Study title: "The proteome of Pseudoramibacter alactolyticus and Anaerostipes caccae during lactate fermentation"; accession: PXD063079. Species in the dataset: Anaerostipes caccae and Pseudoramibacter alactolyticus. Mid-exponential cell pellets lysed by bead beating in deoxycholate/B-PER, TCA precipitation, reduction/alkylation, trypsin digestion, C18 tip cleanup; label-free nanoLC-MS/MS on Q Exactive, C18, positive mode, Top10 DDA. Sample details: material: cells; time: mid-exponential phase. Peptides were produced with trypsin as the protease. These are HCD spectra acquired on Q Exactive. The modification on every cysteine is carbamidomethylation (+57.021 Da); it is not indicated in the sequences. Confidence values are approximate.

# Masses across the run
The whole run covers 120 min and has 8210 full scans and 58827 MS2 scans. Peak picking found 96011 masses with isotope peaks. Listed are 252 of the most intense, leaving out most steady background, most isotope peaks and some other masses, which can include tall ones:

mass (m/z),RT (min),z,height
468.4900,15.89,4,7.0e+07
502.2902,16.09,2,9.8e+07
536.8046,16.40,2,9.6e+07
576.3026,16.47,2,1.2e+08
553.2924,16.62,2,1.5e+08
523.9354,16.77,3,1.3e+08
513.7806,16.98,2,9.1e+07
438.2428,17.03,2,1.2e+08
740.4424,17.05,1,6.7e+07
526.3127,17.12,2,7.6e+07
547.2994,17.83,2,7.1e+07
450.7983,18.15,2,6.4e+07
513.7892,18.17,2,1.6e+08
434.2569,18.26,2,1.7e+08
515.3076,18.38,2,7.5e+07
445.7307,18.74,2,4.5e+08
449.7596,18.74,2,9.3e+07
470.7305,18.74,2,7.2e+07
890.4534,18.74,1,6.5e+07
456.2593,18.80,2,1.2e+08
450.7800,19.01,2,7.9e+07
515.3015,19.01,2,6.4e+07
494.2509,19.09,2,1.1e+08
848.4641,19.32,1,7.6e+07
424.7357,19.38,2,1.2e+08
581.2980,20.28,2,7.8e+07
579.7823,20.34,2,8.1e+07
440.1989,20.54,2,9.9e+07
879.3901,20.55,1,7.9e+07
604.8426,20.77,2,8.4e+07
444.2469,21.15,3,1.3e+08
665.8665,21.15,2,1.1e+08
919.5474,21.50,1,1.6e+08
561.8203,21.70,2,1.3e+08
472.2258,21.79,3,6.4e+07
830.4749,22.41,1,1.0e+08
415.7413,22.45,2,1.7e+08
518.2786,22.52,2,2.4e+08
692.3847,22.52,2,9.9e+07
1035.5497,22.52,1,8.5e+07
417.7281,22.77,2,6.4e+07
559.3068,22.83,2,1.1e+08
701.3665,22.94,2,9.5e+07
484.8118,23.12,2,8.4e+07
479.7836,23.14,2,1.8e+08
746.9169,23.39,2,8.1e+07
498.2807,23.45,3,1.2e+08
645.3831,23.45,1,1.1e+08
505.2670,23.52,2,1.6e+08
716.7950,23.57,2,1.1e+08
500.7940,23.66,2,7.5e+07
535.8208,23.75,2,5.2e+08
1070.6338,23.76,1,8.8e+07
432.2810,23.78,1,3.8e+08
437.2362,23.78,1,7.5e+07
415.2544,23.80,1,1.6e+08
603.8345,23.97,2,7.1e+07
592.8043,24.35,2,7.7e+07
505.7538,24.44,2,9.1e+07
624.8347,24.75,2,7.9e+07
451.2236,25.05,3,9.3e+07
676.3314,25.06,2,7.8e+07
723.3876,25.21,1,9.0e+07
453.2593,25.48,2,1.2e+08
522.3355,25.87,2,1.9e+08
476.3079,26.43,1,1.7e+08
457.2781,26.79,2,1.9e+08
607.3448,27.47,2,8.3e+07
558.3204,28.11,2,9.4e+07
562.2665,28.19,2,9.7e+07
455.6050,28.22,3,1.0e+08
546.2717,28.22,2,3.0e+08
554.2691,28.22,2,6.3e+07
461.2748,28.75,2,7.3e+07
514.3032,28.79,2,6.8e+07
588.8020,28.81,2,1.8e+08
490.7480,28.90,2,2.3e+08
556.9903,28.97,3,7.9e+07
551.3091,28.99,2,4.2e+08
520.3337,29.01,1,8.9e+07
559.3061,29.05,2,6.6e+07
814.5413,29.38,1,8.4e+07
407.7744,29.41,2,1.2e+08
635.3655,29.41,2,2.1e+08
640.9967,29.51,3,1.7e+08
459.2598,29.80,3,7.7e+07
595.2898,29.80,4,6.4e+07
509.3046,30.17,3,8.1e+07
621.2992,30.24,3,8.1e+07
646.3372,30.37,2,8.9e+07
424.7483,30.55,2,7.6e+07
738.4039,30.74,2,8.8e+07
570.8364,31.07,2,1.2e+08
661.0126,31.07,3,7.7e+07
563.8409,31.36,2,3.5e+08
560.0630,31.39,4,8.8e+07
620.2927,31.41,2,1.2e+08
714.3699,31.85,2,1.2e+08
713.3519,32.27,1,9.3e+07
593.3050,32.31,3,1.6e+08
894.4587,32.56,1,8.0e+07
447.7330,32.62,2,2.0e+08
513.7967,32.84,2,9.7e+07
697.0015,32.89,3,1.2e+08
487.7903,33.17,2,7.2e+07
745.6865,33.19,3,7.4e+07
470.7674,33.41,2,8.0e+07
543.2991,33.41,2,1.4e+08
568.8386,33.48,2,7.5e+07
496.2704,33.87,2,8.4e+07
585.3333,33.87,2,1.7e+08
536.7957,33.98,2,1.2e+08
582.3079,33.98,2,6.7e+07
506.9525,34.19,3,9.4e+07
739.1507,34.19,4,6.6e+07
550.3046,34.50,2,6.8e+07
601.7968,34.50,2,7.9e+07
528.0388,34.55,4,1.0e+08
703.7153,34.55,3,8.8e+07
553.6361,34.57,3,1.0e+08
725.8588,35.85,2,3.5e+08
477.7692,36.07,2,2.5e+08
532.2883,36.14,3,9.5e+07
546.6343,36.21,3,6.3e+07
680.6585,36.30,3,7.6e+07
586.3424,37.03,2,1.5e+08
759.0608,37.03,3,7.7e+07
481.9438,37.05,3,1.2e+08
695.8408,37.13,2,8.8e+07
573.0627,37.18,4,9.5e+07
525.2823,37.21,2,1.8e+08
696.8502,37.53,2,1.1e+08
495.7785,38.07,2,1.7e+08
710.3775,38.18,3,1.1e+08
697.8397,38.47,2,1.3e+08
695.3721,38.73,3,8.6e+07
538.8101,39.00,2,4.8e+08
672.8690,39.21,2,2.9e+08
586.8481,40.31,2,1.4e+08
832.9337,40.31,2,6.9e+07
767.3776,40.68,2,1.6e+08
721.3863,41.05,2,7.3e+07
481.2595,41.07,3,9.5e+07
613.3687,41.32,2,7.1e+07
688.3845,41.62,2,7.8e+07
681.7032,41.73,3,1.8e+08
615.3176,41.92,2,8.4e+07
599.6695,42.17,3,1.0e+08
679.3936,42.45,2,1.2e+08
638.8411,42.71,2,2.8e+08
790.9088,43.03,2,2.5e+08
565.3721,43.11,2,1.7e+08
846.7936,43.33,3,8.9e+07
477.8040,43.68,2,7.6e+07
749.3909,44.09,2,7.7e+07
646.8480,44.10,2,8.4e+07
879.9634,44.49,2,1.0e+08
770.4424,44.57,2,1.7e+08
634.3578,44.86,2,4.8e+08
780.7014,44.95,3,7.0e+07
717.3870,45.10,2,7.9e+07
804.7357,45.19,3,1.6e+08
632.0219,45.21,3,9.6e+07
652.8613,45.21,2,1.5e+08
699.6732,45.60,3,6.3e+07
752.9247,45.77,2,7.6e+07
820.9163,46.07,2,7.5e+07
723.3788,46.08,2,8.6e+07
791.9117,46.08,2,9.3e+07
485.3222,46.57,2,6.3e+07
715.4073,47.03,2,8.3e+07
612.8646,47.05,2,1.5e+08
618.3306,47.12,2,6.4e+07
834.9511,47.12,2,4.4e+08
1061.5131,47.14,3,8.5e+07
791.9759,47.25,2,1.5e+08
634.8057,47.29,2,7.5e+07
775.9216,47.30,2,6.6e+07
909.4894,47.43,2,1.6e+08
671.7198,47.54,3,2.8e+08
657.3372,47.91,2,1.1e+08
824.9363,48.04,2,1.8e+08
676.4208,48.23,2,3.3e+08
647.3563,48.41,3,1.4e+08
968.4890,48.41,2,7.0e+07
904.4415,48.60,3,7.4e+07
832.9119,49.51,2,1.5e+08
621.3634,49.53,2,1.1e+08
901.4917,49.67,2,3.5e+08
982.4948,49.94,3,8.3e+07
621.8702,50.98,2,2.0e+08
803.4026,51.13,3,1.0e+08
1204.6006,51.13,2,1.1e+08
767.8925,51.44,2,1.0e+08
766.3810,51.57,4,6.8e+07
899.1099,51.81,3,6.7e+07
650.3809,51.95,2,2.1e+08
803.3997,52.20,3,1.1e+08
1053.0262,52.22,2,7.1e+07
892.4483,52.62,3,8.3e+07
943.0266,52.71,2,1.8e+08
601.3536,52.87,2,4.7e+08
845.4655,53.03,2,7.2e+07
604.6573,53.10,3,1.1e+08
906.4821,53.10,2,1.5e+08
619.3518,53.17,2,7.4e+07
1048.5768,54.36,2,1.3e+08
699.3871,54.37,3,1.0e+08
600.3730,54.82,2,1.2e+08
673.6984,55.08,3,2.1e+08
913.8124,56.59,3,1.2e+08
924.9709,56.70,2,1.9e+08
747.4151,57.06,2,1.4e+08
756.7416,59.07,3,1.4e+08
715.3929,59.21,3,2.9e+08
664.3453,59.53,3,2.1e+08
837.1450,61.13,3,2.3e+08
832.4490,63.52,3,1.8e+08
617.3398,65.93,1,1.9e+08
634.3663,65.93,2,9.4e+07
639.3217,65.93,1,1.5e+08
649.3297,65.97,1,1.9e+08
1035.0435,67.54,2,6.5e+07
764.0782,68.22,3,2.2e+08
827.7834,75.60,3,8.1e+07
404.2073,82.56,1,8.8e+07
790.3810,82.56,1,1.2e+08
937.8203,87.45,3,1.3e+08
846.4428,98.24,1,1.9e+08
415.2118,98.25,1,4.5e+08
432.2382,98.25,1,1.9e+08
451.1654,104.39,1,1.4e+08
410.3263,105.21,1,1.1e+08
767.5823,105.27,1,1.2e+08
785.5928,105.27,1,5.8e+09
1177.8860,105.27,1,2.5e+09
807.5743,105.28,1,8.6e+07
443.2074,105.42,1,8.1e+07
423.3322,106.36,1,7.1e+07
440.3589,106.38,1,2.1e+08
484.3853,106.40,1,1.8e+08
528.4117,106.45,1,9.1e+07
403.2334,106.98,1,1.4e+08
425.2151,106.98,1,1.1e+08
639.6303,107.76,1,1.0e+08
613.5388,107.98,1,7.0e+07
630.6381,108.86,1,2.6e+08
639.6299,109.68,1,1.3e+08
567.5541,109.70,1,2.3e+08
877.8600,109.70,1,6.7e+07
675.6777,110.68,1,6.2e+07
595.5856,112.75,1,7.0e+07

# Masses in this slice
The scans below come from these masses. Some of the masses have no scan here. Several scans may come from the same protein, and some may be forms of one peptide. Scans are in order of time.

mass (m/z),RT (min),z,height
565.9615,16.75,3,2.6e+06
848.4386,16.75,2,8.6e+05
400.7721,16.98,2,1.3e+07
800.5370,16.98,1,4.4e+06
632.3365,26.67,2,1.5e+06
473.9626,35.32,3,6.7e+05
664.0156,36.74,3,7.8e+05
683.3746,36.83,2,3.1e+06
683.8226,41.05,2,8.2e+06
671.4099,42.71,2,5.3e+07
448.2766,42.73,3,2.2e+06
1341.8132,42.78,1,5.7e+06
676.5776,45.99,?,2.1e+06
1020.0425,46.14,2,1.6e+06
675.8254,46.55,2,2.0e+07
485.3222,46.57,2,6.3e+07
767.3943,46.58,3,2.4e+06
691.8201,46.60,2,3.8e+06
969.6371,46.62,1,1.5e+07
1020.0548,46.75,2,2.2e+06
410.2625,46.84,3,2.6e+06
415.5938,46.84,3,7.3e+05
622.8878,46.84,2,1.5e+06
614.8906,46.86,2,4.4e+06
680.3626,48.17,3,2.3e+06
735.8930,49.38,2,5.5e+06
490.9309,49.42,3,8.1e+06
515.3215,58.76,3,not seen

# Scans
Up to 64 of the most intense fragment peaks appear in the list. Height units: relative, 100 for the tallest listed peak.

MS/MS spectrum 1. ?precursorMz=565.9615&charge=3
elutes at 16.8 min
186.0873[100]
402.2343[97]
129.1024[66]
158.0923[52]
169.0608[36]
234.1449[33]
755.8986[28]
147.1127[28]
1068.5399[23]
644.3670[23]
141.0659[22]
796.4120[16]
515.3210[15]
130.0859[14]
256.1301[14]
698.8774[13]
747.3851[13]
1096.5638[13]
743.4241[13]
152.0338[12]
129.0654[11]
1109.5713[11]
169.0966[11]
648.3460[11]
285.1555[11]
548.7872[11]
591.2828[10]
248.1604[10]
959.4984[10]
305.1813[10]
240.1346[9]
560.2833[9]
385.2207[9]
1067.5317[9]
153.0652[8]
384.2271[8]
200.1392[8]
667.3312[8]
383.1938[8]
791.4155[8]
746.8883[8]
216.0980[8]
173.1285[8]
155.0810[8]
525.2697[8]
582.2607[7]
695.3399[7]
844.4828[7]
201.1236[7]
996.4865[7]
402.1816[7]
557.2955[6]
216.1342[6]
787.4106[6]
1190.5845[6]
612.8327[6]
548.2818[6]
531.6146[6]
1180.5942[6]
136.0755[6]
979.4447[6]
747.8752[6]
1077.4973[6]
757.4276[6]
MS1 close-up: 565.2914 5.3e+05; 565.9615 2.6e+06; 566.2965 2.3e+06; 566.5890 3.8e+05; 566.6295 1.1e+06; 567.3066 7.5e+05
Peak annotations: y_1-H2O at 129.1024; y_1-NH3 at 130.0859; y_1 at 147.1127; a_2 at 158.0923; b_2-NH3 at 169.0608; int. PA at 169.0966; int. TV-CO at 173.1285; b_2 at 186.0873; int. AK at 200.1392; int. TV at 201.1236; int. NT at 216.0980; y_2-H2O at 216.1342; y_2 at 234.1449; int. PAS at 256.1301; y_3 at 305.1813; y_4-H2O at 384.2271; y_4 at 402.2343; y_5 at 515.3210; y_10++ at 548.7872; parent-NH3+++ at 560.2833; b_11++ at 591.2828; y_11++ at 612.8327; y_6 at 644.3670; y_12++ at 648.3460; y_13++ at 698.8774; y_7 at 743.4241; y_14-H2O++ at 746.8883; y_14-NH3++ at 747.3851; y_14++ at 755.8986; y_15++ at 791.4155; y_8 at 844.4828; y_9 at 959.4984; y_10 at 1096.5638
Likeliest peptide: NANTAKHDTVEIPASK - 99%
Source protein: Small ribosomal subunit protein uS8 (rpsH, B0MGV1, Anaerostipes caccae)

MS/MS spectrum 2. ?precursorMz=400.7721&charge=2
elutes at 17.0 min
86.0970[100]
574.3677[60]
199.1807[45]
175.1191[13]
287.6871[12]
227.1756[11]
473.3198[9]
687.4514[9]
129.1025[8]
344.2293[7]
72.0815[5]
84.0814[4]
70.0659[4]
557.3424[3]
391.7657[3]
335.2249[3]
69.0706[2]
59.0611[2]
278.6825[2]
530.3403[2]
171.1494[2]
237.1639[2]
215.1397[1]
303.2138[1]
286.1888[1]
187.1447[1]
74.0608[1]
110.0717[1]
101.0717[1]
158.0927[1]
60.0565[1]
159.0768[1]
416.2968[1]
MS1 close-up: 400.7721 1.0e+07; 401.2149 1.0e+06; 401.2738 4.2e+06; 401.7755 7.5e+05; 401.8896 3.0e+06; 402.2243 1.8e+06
Peak annotations: imm(T) at 74.0608; imm(K-NH3) at 84.0814; imm(L/I) at 86.0970; y_1-NH3 at 158.0927; int. TG at 159.0768; y_1 at 175.1191; int. IT-CO at 187.1447; a_2 at 199.1807; int. IT at 215.1397; b_2 at 227.1756; y_4++ at 237.1639; y_5-H2O++ at 278.6825; y_2-NH3 at 286.1888; y_5++ at 287.6871; y_2 at 303.2138; y_6-H2O++ at 335.2249; y_6++ at 344.2293; parent-H2O++ at 391.7657; y_3 at 416.2968; y_4 at 473.3198; y_5-NH3 at 557.3424; y_5 at 574.3677; y_6 at 687.4514
Likeliest peptide: IITGLKR - 99%
Source protein: Small ribosomal subunit protein uS8 (rpsH, B0MGV1, Anaerostipes caccae)

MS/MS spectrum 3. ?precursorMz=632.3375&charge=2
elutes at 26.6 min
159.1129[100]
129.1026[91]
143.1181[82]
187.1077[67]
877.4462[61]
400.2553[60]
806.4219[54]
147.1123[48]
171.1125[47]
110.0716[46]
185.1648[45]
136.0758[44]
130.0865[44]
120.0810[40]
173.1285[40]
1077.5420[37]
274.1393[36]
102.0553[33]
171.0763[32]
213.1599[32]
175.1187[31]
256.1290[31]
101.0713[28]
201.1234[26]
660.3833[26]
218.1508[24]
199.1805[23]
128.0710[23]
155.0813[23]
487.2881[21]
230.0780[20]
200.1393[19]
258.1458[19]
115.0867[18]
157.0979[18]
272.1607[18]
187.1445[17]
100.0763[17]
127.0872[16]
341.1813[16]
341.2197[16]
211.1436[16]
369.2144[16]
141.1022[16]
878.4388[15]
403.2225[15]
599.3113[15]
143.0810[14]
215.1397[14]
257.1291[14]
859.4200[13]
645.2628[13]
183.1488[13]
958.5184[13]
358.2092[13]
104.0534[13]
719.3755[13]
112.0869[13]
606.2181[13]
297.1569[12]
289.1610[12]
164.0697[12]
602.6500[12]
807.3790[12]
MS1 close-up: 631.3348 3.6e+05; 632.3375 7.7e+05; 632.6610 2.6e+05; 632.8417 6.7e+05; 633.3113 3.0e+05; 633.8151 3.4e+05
Peak annotations: imm(M) at 104.0534; y_1-H2O at 129.1026; y_1-NH3 at 130.0865; y_1 at 147.1123; a_2 at 159.1129; b_2 at 187.1077; b_3-H2O at 256.1290; int. SLA at 272.1607; b_3 at 274.1393; int. SPGV at 341.1813; b_4-H2O at 369.2144; y_4 at 400.2553; y_5 at 487.2881; y_7 at 719.3755; y_9 at 877.4462
Likeliest peptide: SVSLASTMSPGVK - 99%
Source protein: Large ribosomal subunit protein uL1 (rplA, E6MHT0, Pseudoramibacter alactolyticus)

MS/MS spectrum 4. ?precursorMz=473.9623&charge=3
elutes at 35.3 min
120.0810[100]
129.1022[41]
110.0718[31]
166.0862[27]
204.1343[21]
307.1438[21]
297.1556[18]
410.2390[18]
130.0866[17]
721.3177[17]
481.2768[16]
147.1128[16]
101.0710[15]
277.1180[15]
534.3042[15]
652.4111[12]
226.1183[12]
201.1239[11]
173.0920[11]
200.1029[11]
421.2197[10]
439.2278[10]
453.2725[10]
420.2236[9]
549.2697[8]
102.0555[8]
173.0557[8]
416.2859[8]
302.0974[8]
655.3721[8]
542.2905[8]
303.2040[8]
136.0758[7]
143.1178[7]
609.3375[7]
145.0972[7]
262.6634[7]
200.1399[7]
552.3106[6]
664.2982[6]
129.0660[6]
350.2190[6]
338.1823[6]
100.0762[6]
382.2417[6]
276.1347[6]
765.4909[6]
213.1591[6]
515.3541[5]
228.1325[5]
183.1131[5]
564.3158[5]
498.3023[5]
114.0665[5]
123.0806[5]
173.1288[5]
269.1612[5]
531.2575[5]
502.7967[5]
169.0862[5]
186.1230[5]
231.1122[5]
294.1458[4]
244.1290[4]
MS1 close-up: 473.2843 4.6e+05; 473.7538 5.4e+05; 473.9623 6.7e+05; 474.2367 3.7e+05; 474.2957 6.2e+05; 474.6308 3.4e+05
Peak annotations: imm(H) at 110.0718; y_1-H2O at 129.1022; y_1-NH3 at 130.0866; y_1 at 147.1128; y_2-H2O at 186.1230; a_2 at 201.1239; y_2 at 204.1343; y_3 at 303.2040; int. IHV at 350.2190; b_4-H2O at 410.2390; y_4 at 416.2859; b_9++ at 502.7967; y_5 at 515.3541; b_5 at 542.2905; y_6 at 652.4111; b_6 at 655.3721; y_7 at 765.4909
Likeliest peptide: LDKANIIHVIVGK - 99%
Source protein: Large ribosomal subunit protein uL1 (rplA, E6MHT0, Pseudoramibacter alactolyticus)

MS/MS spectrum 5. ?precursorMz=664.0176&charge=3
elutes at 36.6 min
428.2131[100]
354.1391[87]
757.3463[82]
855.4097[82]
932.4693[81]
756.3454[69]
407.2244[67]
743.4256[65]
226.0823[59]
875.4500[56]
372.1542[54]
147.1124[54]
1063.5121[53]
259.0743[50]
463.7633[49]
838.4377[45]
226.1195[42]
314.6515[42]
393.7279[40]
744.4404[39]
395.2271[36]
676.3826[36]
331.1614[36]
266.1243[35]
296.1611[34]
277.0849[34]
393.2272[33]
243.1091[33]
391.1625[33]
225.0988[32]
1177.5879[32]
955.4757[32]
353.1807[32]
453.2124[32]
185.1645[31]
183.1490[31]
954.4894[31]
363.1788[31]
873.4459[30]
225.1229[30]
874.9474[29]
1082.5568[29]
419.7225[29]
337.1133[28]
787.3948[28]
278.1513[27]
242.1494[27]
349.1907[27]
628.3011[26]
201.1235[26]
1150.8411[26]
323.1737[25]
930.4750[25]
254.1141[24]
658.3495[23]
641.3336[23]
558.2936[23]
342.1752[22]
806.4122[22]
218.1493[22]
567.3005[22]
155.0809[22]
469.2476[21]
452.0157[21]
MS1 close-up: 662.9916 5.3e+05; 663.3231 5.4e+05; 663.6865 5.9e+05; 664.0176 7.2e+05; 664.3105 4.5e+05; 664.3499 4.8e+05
Peak annotations: y_1 at 147.1124; y_2-NH3 at 201.1235; y_2 at 218.1493; b_2-NH3 at 225.1229; b_2 at 242.1494; b_7++ at 407.2244; b_8++ at 463.7633; b_6 at 676.3826; y_8 at 875.4500; y_9 at 932.4693; y_10 at 1063.5121
Likeliest peptide: LQHSPLHLMGPMMVQAAK selected as M+1 - 90%
Source protein: Ketose-bisphosphate aldolase (ANACAC_00466, B0MA91, Anaerostipes caccae)

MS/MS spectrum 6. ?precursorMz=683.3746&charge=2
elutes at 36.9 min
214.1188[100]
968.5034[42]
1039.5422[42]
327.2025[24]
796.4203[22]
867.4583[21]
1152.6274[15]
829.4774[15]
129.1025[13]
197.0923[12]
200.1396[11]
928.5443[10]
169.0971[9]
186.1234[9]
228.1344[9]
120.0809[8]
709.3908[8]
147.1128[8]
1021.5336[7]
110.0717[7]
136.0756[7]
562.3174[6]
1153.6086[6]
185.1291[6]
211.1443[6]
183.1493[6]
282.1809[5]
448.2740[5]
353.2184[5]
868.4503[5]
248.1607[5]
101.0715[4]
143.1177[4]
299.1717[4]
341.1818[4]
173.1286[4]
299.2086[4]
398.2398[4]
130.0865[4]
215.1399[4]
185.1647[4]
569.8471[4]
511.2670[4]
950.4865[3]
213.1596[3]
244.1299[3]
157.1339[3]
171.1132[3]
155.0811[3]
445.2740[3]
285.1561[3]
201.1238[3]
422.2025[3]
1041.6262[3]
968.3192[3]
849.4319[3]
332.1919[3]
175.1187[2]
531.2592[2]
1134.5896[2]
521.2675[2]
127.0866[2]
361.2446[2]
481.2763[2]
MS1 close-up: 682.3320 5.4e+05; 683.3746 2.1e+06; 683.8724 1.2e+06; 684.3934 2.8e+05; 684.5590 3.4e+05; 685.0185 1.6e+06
Peak annotations: imm(F) at 120.0809; y_1-H2O at 129.1025; y_1-NH3 at 130.0865; y_1 at 147.1128; int. IA-CO at 157.1339; int. SL-CO at 173.1286; int. IA at 185.1291; a_2 at 186.1234; b_2-NH3 at 197.0923; int. NI-CO at 200.1396; int. SL at 201.1238; b_2 at 214.1188; int. LT at 215.1399; int. NI at 228.1344; int. ATA at 244.1299; y_2 at 248.1607; int. NIA at 299.1717; a_3 at 299.2086; b_3 at 327.2025; y_3 at 361.2446; b_4 at 398.2398; y_4 at 448.2740; b_5-H2O at 481.2763; y_10-H2O++ at 511.2670; y_5 at 562.3174; y_6 at 709.3908; y_7 at 796.4203; y_8 at 867.4583; y_9-H2O at 950.4865; y_9 at 968.5034; y_10-H2O at 1021.5336; y_10 at 1039.5422; y_11 at 1152.6274
Likeliest peptide: VNIATASFNSLTK - 99%
Source protein: Ketose-bisphosphate aldolase (ANACAC_00466, B0MA91, Anaerostipes caccae)
Probably co-isolated: GGNPLVGEVVIGGAK, charge 2, m/z 683.89; its peaks: y_4 at 332.1919; y_5 at 445.2740; y_9 at 829.4774; y_10 at 928.5443; y_11 at 1041.6262

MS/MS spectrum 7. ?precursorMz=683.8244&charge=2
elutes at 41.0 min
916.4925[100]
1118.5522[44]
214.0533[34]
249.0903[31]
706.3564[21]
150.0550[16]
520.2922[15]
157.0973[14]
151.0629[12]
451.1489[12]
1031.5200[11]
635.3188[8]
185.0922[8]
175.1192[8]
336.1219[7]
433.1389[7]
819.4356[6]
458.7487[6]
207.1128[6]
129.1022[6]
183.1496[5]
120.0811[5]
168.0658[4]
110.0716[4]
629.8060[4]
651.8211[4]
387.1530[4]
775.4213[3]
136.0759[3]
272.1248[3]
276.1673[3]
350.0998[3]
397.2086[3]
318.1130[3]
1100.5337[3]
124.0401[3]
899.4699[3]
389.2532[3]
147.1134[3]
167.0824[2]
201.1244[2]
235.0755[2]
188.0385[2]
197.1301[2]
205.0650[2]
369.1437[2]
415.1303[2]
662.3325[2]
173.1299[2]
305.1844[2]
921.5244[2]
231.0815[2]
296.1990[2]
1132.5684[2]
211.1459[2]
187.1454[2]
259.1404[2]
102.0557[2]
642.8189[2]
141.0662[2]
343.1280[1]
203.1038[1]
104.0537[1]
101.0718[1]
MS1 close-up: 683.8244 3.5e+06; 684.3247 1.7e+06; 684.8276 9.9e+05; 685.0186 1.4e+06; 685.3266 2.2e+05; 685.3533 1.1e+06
Peak annotations: imm(M) at 104.0537; y_1 at 175.1192; int. PI-CO at 183.1496; b_2-CH4SO at 185.0922; int. PI at 211.1459; b_2-H2O at 231.0815; int. M(+15.99)S at 235.0755; b_2 at 249.0903; y_2-NH3 at 259.1404; b_3-CH4SO at 272.1248; y_2 at 276.1673; b_3-H2O at 318.1130; b_3 at 336.1219; int. M(+15.99)SD at 350.0998; b_4-CH4SO at 387.1530; y_3 at 389.2532; int. DPIA at 397.2086; b_4-H2O at 433.1389; b_4 at 451.1489; y_8++ at 458.7487; y_4 at 520.2922; y_5 at 635.3188; parent-CH4SO++ at 651.8211; y_6 at 706.3564; y_7 at 819.4356; y_8-NH3 at 899.4699; y_8 at 916.4925; y_9 at 1031.5200; y_10-H2O at 1100.5337; y_10 at 1118.5522
Likeliest peptide: TM(+15.99)SDPIADMLTR - 99%
Source protein: Small ribosomal subunit protein uS8 (rpsH, B0MGV1, Anaerostipes caccae)

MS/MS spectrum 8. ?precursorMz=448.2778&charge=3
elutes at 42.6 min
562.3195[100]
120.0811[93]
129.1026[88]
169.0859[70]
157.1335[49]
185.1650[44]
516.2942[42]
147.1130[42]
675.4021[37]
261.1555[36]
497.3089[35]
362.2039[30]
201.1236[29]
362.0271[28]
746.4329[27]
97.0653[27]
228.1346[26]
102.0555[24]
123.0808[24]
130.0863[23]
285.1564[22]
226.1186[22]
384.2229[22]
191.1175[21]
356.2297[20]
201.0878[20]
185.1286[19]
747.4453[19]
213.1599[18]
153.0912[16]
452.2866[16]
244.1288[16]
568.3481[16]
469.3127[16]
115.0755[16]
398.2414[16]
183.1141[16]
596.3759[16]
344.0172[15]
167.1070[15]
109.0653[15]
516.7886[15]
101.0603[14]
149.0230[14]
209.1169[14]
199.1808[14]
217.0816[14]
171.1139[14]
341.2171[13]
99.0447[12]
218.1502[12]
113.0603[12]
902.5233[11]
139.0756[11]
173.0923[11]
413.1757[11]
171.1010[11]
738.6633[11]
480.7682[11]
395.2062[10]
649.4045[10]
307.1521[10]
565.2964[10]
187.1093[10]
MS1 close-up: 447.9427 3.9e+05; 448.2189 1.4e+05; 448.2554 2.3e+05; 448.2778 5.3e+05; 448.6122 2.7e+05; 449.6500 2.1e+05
Peak annotations: y_1-H2O at 129.1026; y_1-NH3 at 130.0863; y_1 at 147.1130; y_3-NH3++ at 173.0923; a_2 at 185.1650; b_2 at 213.1599; int. LGG at 228.1346; y_2-NH3 at 244.1288; y_2 at 261.1555; int. GGLG at 285.1564; int. LGGL at 341.2171; y_3 at 362.2039; a_6 at 469.3127; b_6 at 497.3089; y_5 at 562.3195; b_7 at 596.3759; b_8-H2O at 649.4045; y_6 at 675.4021; y_7 at 746.4329; y_9 at 902.5233
Likeliest peptide: VLGGLGVAIISTNK selected as M+1 - 99%
Source protein: Small ribosomal subunit protein uS8 (rpsH, B0MGV1, Anaerostipes caccae)

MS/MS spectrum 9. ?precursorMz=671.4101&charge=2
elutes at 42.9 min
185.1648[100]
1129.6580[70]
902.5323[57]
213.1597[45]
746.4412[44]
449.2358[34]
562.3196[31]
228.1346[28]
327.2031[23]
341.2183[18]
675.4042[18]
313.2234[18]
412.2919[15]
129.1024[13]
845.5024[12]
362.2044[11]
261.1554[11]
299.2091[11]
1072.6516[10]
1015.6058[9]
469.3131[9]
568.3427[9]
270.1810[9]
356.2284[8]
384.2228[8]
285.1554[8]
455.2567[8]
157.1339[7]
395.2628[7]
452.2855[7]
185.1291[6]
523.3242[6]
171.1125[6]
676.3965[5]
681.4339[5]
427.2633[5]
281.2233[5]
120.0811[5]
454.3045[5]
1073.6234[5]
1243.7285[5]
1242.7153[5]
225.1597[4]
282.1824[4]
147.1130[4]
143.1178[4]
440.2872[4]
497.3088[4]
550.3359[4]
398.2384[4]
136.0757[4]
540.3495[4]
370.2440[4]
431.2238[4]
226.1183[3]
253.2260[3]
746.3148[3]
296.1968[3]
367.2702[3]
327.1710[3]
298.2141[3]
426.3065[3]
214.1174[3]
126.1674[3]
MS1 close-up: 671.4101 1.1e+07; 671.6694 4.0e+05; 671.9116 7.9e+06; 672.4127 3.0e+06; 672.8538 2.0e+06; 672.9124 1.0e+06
Peak annotations: y_1-H2O at 129.1024; int. LG-CO at 143.1178; y_1 at 147.1130; int. AI-CO at 157.1339; int. LG at 171.1125; int. AI at 185.1291; a_2 at 185.1648; b_2 at 213.1597; int. LGG at 228.1346; y_2 at 261.1554; b_3 at 270.1810; int. GGLG at 285.1554; int. AII at 298.2141; a_4 at 299.2091; b_4 at 327.2031; int. LGGL at 341.2183; y_3 at 362.2044; a_5 at 412.2919; y_4-H2O at 431.2238; b_5 at 440.2872; y_4 at 449.2358; a_6 at 469.3131; b_6 at 497.3088; y_5 at 562.3196; y_6 at 675.4042; y_7 at 746.4412; y_8 at 845.5024; y_9 at 902.5323; y_10 at 1015.6058; y_12 at 1129.6580
Likeliest peptide: VLGGLGVAIISTNK - 99%
Source protein: Small ribosomal subunit protein uS8 (rpsH, B0MGV1, Anaerostipes caccae)

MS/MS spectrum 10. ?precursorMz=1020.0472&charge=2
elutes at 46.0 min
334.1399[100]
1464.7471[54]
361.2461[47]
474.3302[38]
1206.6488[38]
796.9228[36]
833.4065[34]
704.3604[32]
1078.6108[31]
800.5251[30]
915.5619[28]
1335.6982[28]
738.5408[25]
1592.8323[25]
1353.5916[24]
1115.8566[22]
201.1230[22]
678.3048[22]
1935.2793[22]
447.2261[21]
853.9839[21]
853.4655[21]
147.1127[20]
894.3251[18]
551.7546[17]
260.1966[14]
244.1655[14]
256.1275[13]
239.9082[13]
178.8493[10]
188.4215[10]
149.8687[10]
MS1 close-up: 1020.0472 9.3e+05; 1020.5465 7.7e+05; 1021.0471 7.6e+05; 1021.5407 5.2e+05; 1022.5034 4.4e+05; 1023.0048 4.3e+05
Peak annotations: y_1 at 147.1127; y_2 at 260.1966; b_3 at 334.1399; y_3 at 361.2461; b_4 at 447.2261; y_4 at 474.3302; b_6 at 704.3604; y_14++ at 796.9228; y_7 at 800.5251; b_7 at 833.4065; y_15++ at 853.4655; y_8 at 915.5619; y_9 at 1078.6108; y_11 at 1206.6488; y_12 at 1335.6982; b_12 at 1353.5916; y_13 at 1464.7471; y_14 at 1592.8323
Likeliest peptide: AFDIKEEGAYN(+0.98)NIVITLK - 80%; AFDIKEEGAYNN(+0.98)IVITLK - 10%
Source protein: Small ribosomal subunit protein uS8 (rpsH, B0MGV1, Anaerostipes caccae)

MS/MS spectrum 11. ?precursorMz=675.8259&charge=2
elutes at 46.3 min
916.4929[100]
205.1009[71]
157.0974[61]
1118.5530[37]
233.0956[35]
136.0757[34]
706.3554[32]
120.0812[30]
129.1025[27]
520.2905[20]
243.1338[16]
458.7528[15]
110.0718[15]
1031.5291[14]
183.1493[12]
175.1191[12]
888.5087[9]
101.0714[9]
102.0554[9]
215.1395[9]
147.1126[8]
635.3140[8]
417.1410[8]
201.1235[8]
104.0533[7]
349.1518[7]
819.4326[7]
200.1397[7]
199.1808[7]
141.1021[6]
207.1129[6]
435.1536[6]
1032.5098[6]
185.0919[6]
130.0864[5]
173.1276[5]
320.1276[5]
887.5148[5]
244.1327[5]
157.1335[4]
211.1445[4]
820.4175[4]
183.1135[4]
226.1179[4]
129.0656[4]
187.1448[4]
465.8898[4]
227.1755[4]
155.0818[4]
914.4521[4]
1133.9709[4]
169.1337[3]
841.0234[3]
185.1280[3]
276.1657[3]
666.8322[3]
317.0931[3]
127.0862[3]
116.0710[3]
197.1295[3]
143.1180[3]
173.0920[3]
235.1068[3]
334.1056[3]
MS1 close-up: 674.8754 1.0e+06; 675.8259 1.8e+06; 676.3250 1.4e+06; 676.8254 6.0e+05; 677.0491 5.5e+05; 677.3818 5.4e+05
Against scan 7, this peptide measures about 16.00 Da lighter. Shared peaks include scan 7's y_4, y_5, y_6, y_7, y_8, y_8++, y_9 and y_10. Shifted by that mass: scan 7's b_2 to 233.0956, b_3 to 320.1276, b_4 to 435.1536.
Peak annotations: imm(M) at 104.0533; int. IA-CO at 157.1335; y_1 at 175.1191; int. PI-CO at 183.1493; int. IA at 185.1280; int. LT-CO at 187.1448; int. LT-H2O at 197.1295; a_2 at 205.1009; int. PI at 211.1445; int. LT at 215.1395; b_2 at 233.0956; y_2 at 276.1657; b_3 at 320.1276; int. MSD at 334.1056; b_4-H2O at 417.1410; b_4 at 435.1536; y_8++ at 458.7528; y_4 at 520.2905; y_5 at 635.3140; y_6 at 706.3554; y_7 at 819.4326; y_8 at 916.4929; y_9 at 1031.5291; y_10 at 1118.5530
Likeliest peptide: TMSDPIADMLTR - 99%
Source protein: Small ribosomal subunit protein uS8 (rpsH, B0MGV1, Anaerostipes caccae)

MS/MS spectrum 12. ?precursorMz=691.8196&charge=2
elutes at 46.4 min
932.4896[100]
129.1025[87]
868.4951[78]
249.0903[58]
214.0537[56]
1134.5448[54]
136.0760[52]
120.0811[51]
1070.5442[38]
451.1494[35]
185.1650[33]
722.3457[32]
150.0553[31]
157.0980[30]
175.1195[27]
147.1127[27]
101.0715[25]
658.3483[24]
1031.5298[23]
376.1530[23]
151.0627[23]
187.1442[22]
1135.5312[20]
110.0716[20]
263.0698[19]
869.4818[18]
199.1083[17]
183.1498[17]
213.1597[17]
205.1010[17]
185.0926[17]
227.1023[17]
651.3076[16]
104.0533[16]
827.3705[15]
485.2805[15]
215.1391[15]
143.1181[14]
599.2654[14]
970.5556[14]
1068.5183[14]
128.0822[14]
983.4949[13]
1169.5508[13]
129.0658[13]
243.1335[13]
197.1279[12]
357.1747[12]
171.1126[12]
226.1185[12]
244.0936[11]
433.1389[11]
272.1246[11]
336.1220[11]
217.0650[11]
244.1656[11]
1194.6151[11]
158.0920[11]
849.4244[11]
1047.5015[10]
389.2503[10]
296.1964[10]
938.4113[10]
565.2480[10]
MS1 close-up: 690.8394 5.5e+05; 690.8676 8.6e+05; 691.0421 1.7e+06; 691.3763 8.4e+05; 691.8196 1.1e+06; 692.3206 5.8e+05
Compared with scan 7, this peptide measures about 15.99 Da heavier. Recurring here: scan 7's b_2, b_3, b_4, y_1 and y_3. Moved by the same mass: that scan's y_5 to 651.3076, y_6 to 722.3457, y_8 to 932.4896, y_9 to 1047.5015, y_10 to 1134.5448.
Peak annotations: imm(M) at 104.0533; y_1-NH3 at 158.0920; y_1 at 175.1195; b_2-CH4SO at 185.0926; b_2 at 249.0903; b_3-CH4SO at 272.1246; b_3 at 336.1220; int. DM(+15.99)L at 376.1530; y_3 at 389.2503; b_4-H2O at 433.1389; b_4 at 451.1494; y_5 at 651.3076; y_6-CH4SO at 658.3483; y_6 at 722.3457; y_8 at 932.4896; y_9 at 1047.5015; y_10-CH4SO at 1070.5442; y_10 at 1134.5448
Likeliest peptide: TM(+15.99)SDPIADM(+15.99)LTR - 99%
Source protein: Small ribosomal subunit protein uS8 (rpsH, B0MGV1, Anaerostipes caccae)

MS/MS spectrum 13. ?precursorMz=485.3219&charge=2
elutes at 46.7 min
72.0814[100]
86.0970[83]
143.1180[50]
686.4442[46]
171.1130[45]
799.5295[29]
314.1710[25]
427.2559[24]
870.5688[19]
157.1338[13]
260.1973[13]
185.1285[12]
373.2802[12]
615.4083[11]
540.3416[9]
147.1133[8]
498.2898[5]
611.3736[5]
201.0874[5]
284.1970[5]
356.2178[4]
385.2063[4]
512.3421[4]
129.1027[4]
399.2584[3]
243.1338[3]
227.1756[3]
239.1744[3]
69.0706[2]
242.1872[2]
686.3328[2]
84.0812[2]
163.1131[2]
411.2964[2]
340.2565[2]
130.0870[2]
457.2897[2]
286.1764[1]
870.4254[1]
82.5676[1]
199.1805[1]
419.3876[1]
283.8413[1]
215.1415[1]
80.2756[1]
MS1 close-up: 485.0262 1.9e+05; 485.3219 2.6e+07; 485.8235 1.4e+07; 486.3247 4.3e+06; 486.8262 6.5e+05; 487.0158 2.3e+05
Peak annotations: imm(V) at 72.0814; imm(K-NH3) at 84.0812; imm(L/I) at 86.0970; y_1-H2O at 129.1027; y_1-NH3 at 130.0870; a_2 at 143.1180; y_1 at 147.1133; int. AI-CO at 157.1338; b_2 at 171.1130; int. AI at 185.1285; int. IL-CO at 199.1805; int. AE at 201.0874; int. EI-CO at 215.1415; int. IL at 227.1756; y_2-H2O at 242.1872; int. EI at 243.1338; y_2 at 260.1973; b_3 at 284.1970; int. IAE at 314.1710; int. EIL at 356.2178; y_3 at 373.2802; int. AIAE at 385.2063; int. IAEI at 427.2559; y_5 at 615.4083; y_6 at 686.4442; y_7 at 799.5295; y_8 at 870.5688
Likeliest peptide: VAIAEILLK - 99%
Source protein: Small ribosomal subunit protein uS8 (rpsH, B0MGV1, Anaerostipes caccae)

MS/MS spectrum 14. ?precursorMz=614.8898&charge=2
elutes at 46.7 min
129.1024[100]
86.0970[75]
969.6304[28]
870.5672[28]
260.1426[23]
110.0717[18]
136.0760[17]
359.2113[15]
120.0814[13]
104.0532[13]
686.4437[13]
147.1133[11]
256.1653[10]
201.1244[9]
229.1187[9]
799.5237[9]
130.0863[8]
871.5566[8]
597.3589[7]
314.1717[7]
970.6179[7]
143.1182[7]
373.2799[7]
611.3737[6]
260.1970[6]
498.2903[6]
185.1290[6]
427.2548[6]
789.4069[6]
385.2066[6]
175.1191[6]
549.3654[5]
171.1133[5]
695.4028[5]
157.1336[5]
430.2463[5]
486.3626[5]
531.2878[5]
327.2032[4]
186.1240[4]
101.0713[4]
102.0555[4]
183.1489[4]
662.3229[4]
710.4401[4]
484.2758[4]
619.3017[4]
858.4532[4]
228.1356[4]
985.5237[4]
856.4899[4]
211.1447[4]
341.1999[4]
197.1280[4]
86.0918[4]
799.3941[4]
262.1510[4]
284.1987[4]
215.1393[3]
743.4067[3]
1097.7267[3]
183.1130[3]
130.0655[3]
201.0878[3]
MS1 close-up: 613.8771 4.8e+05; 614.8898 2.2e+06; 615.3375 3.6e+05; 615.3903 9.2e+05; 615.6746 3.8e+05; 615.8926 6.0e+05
Against scan 13, this peptide measures about 259.14 Da heavier. Recurring here: scan 13's y_1, y_2, y_3, y_6, y_7 and y_8. Moved by the same mass: scan 13's b_2 to 430.2463 (b_4 here).
Peak annotations: imm(L/I) at 86.0970; imm(E) at 102.0555; imm(M) at 104.0532; y_1-H2O at 129.1024; y_1-NH3 at 130.0863; int. VA-CO at 143.1182; y_1 at 147.1133; int. AI-CO at 157.1336; int. VA at 171.1133; int. AI at 185.1290; int. AE at 201.0878; int. AIA at 256.1653; b_2 at 260.1426; y_2 at 260.1970; int. VAI at 284.1987; int. IAE at 314.1717; b_3-H2O at 341.1999; b_3 at 359.2113; y_3 at 373.2799; int. AIAE at 385.2066; int. IAEI at 427.2548; b_4 at 430.2463; y_4 at 486.3626; y_10++ at 549.3654; y_6 at 686.4437; b_7 at 743.4067; y_7 at 799.5237; b_8 at 856.4899; y_8 at 870.5672; y_9 at 969.6304; y_10 at 1097.7267
Likeliest peptide: MKVAIAEILLK - 99%
Source protein: Small ribosomal subunit protein uS8 (rpsH, B0MGV1, Anaerostipes caccae)

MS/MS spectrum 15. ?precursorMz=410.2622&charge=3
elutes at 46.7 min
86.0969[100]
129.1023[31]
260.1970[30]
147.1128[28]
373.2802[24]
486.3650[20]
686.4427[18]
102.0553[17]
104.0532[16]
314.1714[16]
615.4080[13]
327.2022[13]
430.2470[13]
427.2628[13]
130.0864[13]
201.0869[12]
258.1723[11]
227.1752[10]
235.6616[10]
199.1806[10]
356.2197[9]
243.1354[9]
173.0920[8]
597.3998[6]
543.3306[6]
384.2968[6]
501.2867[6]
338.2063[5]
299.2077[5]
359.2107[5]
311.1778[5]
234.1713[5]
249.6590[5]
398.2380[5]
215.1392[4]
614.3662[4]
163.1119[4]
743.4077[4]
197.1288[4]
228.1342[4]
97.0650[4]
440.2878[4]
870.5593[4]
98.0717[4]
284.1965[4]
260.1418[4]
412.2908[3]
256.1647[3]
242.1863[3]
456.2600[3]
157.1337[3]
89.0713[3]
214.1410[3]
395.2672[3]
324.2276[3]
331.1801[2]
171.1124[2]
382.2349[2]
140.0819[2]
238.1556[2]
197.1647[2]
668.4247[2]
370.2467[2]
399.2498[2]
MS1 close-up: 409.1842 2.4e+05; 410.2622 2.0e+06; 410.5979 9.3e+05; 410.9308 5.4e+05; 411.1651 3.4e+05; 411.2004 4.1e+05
Same neutral mass as scan 14, in a different charge state and at about the same time. The peaks in common include scan 14's b_4, b_7, y_1, y_2, y_3, y_4, y_6 and y_8.
Peak annotations: imm(L/I) at 86.0969; imm(E) at 102.0553; imm(M) at 104.0532; y_1-H2O at 129.1023; y_1-NH3 at 130.0864; y_1 at 147.1128; int. VA at 171.1124; int. AE-CO at 173.0920; int. IL-CO at 199.1806; int. AE at 201.0869; int. EI-CO at 215.1392; int. IL at 227.1752; y_2-H2O at 242.1863; int. EI at 243.1354; int. AIA at 256.1647; b_2 at 260.1418; y_2 at 260.1970; int. VAI at 284.1965; int. KVA at 299.2077; int. IAE at 314.1714; int. EIL-H2O at 338.2063; int. EIL at 356.2197; b_3 at 359.2107; y_3 at 373.2802; int. KVAI at 412.2908; b_4 at 430.2470; y_4 at 486.3650; b_5 at 543.3306; y_5-H2O at 597.3998; b_6 at 614.3662; y_5 at 615.4080; y_6-H2O at 668.4247; y_6 at 686.4427; b_7 at 743.4077; y_8 at 870.5593
Likeliest peptide: MKVAIAEILLK - 99%
Source protein: Small ribosomal subunit protein uS8 (rpsH, B0MGV1, Anaerostipes caccae)

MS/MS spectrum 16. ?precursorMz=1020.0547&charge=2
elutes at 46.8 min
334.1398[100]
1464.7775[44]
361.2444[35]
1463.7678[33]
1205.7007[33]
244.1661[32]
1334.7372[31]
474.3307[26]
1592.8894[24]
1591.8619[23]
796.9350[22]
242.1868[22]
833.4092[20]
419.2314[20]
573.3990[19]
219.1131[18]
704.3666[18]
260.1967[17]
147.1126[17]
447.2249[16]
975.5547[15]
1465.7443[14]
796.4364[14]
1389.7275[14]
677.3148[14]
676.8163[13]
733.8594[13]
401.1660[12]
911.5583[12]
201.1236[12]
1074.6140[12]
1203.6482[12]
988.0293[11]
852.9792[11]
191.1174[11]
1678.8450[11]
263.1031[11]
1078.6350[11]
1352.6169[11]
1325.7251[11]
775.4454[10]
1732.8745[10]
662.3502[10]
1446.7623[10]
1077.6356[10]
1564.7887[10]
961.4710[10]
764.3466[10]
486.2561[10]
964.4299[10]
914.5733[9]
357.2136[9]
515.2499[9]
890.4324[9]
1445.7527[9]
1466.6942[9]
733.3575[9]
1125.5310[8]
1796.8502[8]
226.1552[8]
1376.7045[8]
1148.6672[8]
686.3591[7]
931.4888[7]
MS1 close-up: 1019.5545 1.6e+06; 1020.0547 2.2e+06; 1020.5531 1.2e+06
Peak annotations: y_1 at 147.1126; a_2 at 191.1174; b_2 at 219.1131; y_2-H2O at 242.1868; y_2 at 260.1967; int. FD at 263.1031; b_3 at 334.1398; int. DIK at 357.2136; y_3 at 361.2444; a_4 at 419.2314; b_4 at 447.2249; y_4 at 474.3307; int. DIKE at 486.2561; y_5 at 573.3990; b_12++ at 676.8163; b_12++ M+1 at 677.3148; b_6-H2O at 686.3591; b_6 at 704.3666; b_13++ at 733.3575; b_13++ M+1 at 733.8594; y_14++ at 796.4364; y_14++ M+1 at 796.9350; b_7 at 833.4092; y_15++ at 852.9792; b_8 at 890.4324; y_8 at 914.5733; b_9 at 961.4710; y_9 at 1077.6356; y_9 M+1 at 1078.6350; y_10 at 1148.6672; y_11 at 1205.7007; y_12 at 1334.7372; b_12 at 1352.6169; y_13-H2O at 1445.7527; y_13-NH3 at 1446.7623; y_13 at 1463.7678; y_13 M+1 at 1464.7775; b_14 at 1564.7887; y_14 at 1591.8619
Likeliest peptide: AFDIKEEGAYNNIVITLK selected as M+1 - 99%
Source protein: Small ribosomal subunit protein uS8 (rpsH, B0MGV1, Anaerostipes caccae)

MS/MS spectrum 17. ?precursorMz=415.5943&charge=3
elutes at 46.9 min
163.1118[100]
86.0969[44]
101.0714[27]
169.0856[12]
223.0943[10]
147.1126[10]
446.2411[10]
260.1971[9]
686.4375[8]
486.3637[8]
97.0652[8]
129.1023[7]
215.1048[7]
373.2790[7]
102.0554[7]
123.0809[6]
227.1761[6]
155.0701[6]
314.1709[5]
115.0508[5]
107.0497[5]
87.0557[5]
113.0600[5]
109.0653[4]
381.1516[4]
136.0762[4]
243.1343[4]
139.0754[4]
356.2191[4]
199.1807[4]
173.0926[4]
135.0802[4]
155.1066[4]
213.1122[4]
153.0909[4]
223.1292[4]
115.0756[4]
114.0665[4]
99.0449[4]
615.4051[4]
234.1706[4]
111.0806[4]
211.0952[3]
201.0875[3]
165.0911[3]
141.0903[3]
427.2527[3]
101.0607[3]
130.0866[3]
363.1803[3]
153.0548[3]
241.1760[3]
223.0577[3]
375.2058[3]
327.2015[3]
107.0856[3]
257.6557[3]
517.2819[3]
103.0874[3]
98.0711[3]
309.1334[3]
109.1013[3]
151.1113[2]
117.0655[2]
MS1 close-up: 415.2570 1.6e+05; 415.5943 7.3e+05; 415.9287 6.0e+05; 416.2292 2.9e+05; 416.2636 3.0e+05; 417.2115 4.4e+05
Against scan 14, this peptide measures about 16.00 Da heavier. Recurring here: scan 14's y_1, y_2, y_3, y_4 and y_6. Moved by the same mass: that scan's b_3 to 375.2058, b_4 to 446.2411.
Peak annotations: imm(L/I) at 86.0969; imm(E) at 102.0554; y_1-H2O at 129.1023; y_1-NH3 at 130.0866; y_1 at 147.1126; y_2 at 260.1971; int. IAE at 314.1709; int. EIL at 356.2191; y_3 at 373.2790; b_3 at 375.2058; int. IAEI at 427.2527; b_4 at 446.2411; y_4 at 486.3637; y_5 at 615.4051; y_6 at 686.4375
Likeliest peptide: M(+15.99)KVAIAEILLK - 99%
Source protein: Small ribosomal subunit protein uS8 (rpsH, B0MGV1, Anaerostipes caccae)

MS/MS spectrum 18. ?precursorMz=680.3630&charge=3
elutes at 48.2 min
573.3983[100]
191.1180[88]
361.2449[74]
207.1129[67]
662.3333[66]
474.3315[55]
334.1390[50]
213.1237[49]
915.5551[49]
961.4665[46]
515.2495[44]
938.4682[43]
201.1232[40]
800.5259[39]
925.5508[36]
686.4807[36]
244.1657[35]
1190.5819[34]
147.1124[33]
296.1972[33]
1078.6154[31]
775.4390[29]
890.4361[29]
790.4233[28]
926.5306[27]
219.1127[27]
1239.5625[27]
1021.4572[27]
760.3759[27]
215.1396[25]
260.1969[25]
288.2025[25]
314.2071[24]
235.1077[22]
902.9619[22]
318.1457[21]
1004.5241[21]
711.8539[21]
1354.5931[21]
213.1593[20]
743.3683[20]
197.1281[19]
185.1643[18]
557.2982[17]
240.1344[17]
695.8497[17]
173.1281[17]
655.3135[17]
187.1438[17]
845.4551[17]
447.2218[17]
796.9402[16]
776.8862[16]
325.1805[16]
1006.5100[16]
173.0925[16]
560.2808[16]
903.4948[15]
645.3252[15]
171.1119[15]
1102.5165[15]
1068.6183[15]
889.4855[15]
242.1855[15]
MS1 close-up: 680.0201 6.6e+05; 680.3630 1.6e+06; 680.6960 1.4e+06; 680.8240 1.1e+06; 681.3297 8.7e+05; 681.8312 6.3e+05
Peak annotations: y_1 at 147.1124; int. IV-CO at 185.1643; int. IT-CO at 187.1438; a_2 at 191.1180; int. IT-H2O at 197.1281; int. AY-CO at 207.1129; int. IV at 213.1593; int. IT at 215.1396; b_2 at 219.1127; int. AY at 235.1077; y_2-H2O at 242.1855; y_2 at 260.1969; int. VIT-H2O at 296.1972; int. VIT at 314.2071; b_3 at 334.1390; y_3 at 361.2449; b_4 at 447.2218; y_4 at 474.3315; y_5 at 573.3983; y_6 at 686.4807; y_14++ at 796.9402; y_7 at 800.5259; b_8 at 890.4361; y_8 at 915.5551; b_17-NH3++ at 938.4682; b_9 at 961.4665; y_9 at 1078.6154; b_11 at 1239.5625
Likeliest peptide: AFDIKEEGAYN(+0.98)NIVITLK - 95%
Source protein: Small ribosomal subunit protein uS8 (rpsH, B0MGV1, Anaerostipes caccae)

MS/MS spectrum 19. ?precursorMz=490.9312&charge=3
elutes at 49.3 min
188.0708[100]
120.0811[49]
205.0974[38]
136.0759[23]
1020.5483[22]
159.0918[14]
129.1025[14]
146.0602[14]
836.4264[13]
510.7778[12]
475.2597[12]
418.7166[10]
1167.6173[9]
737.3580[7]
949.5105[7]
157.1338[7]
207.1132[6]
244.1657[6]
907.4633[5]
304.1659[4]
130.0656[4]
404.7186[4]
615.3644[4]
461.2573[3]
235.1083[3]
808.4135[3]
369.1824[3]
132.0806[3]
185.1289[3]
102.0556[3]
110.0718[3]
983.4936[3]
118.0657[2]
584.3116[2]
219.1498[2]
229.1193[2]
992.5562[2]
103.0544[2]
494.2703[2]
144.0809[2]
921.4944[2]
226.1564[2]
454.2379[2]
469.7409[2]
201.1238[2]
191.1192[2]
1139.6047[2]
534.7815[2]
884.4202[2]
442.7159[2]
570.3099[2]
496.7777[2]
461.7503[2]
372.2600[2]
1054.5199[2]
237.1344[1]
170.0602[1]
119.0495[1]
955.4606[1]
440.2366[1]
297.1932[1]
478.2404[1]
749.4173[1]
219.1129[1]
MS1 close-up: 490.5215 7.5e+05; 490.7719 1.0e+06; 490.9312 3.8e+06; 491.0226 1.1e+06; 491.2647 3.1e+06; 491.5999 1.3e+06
Peak annotations: imm(E) at 102.0556; imm(H) at 110.0718; imm(F) at 120.0811; int. LA-CO at 157.1338; imm(W) at 159.0918; int. LA at 185.1289; int. AF-CO at 191.1192; int. EV-CO at 201.1238; y_1 at 205.0974; int. AF at 219.1129; int. EV at 229.1193; int. HV at 237.1344; y_2 at 304.1659; b_7++ at 369.1824; b_8++ at 418.7166; b_9++ at 475.2597; b_4 at 494.2703; b_10++ at 510.7778; b_11++ at 584.3116; b_7 at 737.3580; b_8 at 836.4264; b_9 at 949.5105; a_10 at 992.5562; b_10 at 1020.5483; b_11 at 1167.6173
Likeliest peptide: KEHVGGEVLAFVW - 99%
Source protein: Small ribosomal subunit protein uS8 (rpsH, B0MGV1, Anaerostipes caccae)

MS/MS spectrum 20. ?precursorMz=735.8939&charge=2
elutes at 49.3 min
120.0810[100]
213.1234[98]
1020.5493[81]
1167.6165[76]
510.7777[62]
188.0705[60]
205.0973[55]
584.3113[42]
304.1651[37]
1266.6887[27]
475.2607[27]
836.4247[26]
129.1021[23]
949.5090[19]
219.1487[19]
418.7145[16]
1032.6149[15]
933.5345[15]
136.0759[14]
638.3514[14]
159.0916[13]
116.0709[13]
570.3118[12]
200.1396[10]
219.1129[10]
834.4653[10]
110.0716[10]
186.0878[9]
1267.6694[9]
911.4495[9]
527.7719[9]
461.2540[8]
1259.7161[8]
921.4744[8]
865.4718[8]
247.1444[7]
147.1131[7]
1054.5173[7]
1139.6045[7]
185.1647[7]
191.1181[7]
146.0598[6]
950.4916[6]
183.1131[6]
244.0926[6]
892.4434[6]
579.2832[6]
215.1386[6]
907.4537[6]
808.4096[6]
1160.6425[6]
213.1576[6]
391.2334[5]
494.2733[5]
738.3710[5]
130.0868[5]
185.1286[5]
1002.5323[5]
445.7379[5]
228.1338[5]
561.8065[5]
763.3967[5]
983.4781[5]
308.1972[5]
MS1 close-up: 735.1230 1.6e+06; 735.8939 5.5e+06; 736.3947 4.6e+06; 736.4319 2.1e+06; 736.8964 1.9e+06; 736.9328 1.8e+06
Same neutral mass as scan 19, at another charge and at about the same time. The peaks in common include scan 19's b_9, b_9++, b_10, b_10++, b_11, b_11++, y_1 and y_2.
Peak annotations: imm(H) at 110.0716; imm(F) at 120.0810; imm(W) at 159.0916; int. LA at 185.1286; int. AF-CO at 191.1181; y_1 at 205.0973; int. AF at 219.1129; int. FV-CO at 219.1487; int. GGE at 244.0926; int. FV at 247.1444; y_2 at 304.1651; b_8++ at 418.7145; b_9++ at 475.2607; b_4 at 494.2733; b_10++ at 510.7777; b_11++ at 584.3113; b_8 at 836.4247; b_9 at 949.5090; b_10-H2O at 1002.5323; b_10 at 1020.5493; b_11 at 1167.6165; b_12 at 1266.6887
Likeliest peptide: KEHVGGEVLAFVW - 99%
Source protein: Small ribosomal subunit protein uS8 (rpsH, B0MGV1, Anaerostipes caccae)

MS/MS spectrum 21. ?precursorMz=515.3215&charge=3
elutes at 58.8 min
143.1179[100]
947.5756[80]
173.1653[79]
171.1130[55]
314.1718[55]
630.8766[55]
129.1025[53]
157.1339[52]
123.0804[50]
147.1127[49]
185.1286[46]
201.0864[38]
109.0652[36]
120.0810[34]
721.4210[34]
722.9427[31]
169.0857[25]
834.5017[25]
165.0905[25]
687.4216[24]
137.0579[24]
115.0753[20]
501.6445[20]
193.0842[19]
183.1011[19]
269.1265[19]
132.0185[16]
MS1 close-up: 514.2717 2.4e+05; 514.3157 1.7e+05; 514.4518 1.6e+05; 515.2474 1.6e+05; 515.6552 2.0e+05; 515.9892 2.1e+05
Against scan 13, this peptide measures about 574.31 Da heavier. The peaks in common include that scan's b_2 and y_1. Moved by the same mass: that scan's y_2 to 834.5017 (y_7 here), y_3 to 947.5756 (y_8 here).
Peak annotations: imm(F) at 120.0810; y_1-H2O at 129.1025; a_2 at 143.1179; y_1 at 147.1127; int. AI-CO at 157.1339; b_2 at 171.1130; int. AI at 185.1286; int. AE at 201.0864; int. IAE at 314.1718; y_11++ at 630.8766; y_12++ at 687.4216; y_6 at 721.4210; y_13++ at 722.9427; y_7 at 834.5017; y_8 at 947.5756
Likeliest peptide: VAIAEILLKEGFIK - 99%
Source protein: Small ribosomal subunit protein uS8 (rpsH, B0MGV1, Anaerostipes caccae)

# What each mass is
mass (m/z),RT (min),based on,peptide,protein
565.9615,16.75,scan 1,NANTAKHDTVEIPASK,rpsH
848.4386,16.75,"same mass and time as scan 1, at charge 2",NANTAKHDTVEIPASK,rpsH
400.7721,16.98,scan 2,IITGLKR,rpsH
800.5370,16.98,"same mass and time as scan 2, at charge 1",IITGLKR,rpsH
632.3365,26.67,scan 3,SVSLASTMSPGVK,rplA
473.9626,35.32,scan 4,LDKANIIHVIVGK,rplA
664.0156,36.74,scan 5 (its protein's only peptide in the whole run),LQHSPLHLMGPMMVQAAK selected as M+1,Ketose-bisphosphate aldolase (B0MA91) (rests on one peptide)
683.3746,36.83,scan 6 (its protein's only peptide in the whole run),VNIATASFNSLTK,Ketose-bisphosphate aldolase (B0MA91) (rests on one peptide)
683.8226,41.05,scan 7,TM(+15.99)SDPIADMLTR,rpsH
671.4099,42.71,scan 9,VLGGLGVAIISTNK,rpsH
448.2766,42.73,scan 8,VLGGLGVAIISTNK selected as M+1,rpsH
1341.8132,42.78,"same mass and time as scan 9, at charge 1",VLGGLGVAIISTNK,rpsH
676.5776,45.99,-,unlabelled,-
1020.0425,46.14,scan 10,AFDIKEEGAYN(+0.98)NIVITLK (site uncertain),rpsH
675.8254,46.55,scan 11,TMSDPIADMLTR,rpsH
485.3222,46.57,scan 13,VAIAEILLK,rpsH
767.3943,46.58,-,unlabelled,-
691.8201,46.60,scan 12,TM(+15.99)SDPIADM(+15.99)LTR,rpsH
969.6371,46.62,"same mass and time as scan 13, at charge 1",VAIAEILLK,rpsH
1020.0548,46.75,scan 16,AFDIKEEGAYNNIVITLK selected as M+1,rpsH
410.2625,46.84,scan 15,MKVAIAEILLK,rpsH
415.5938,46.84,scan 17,M(+15.99)KVAIAEILLK,rpsH
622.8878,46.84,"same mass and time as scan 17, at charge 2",M(+15.99)KVAIAEILLK,rpsH
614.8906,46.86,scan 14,MKVAIAEILLK,rpsH
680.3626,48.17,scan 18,AFDIKEEGAYN(+0.98)NIVITLK,rpsH
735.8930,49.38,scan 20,KEHVGGEVLAFVW,rpsH
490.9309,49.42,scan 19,KEHVGGEVLAFVW,rpsH
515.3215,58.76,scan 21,VAIAEILLKEGFIK,rpsH

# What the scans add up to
- Scans 1, 2, 7, 8, 9, 10, 11, 12, 13, 14, 15, 16, 17, 18, 19, 20 and 21: 9 peptides of Small ribosomal subunit protein uS8 (rpsH, B0MGV1, Anaerostipes caccae). These scans cover residues 2-13, 16-65, 74-80, 98-111 and 121-133 of its 133 residues.
- Scans 3 and 4: 2 peptides of Large ribosomal subunit protein uL1 (rplA, E6MHT0, Pseudoramibacter alactolyticus). These scans cover residues 165-177 and 211-223 of its 229 residues.
- Scans 5 and 6: 2 peptides of Ketose-bisphosphate aldolase (ANACAC_00466, B0MA91, Anaerostipes caccae). These scans cover residues 54-71 and 227-239 of its 278 residues.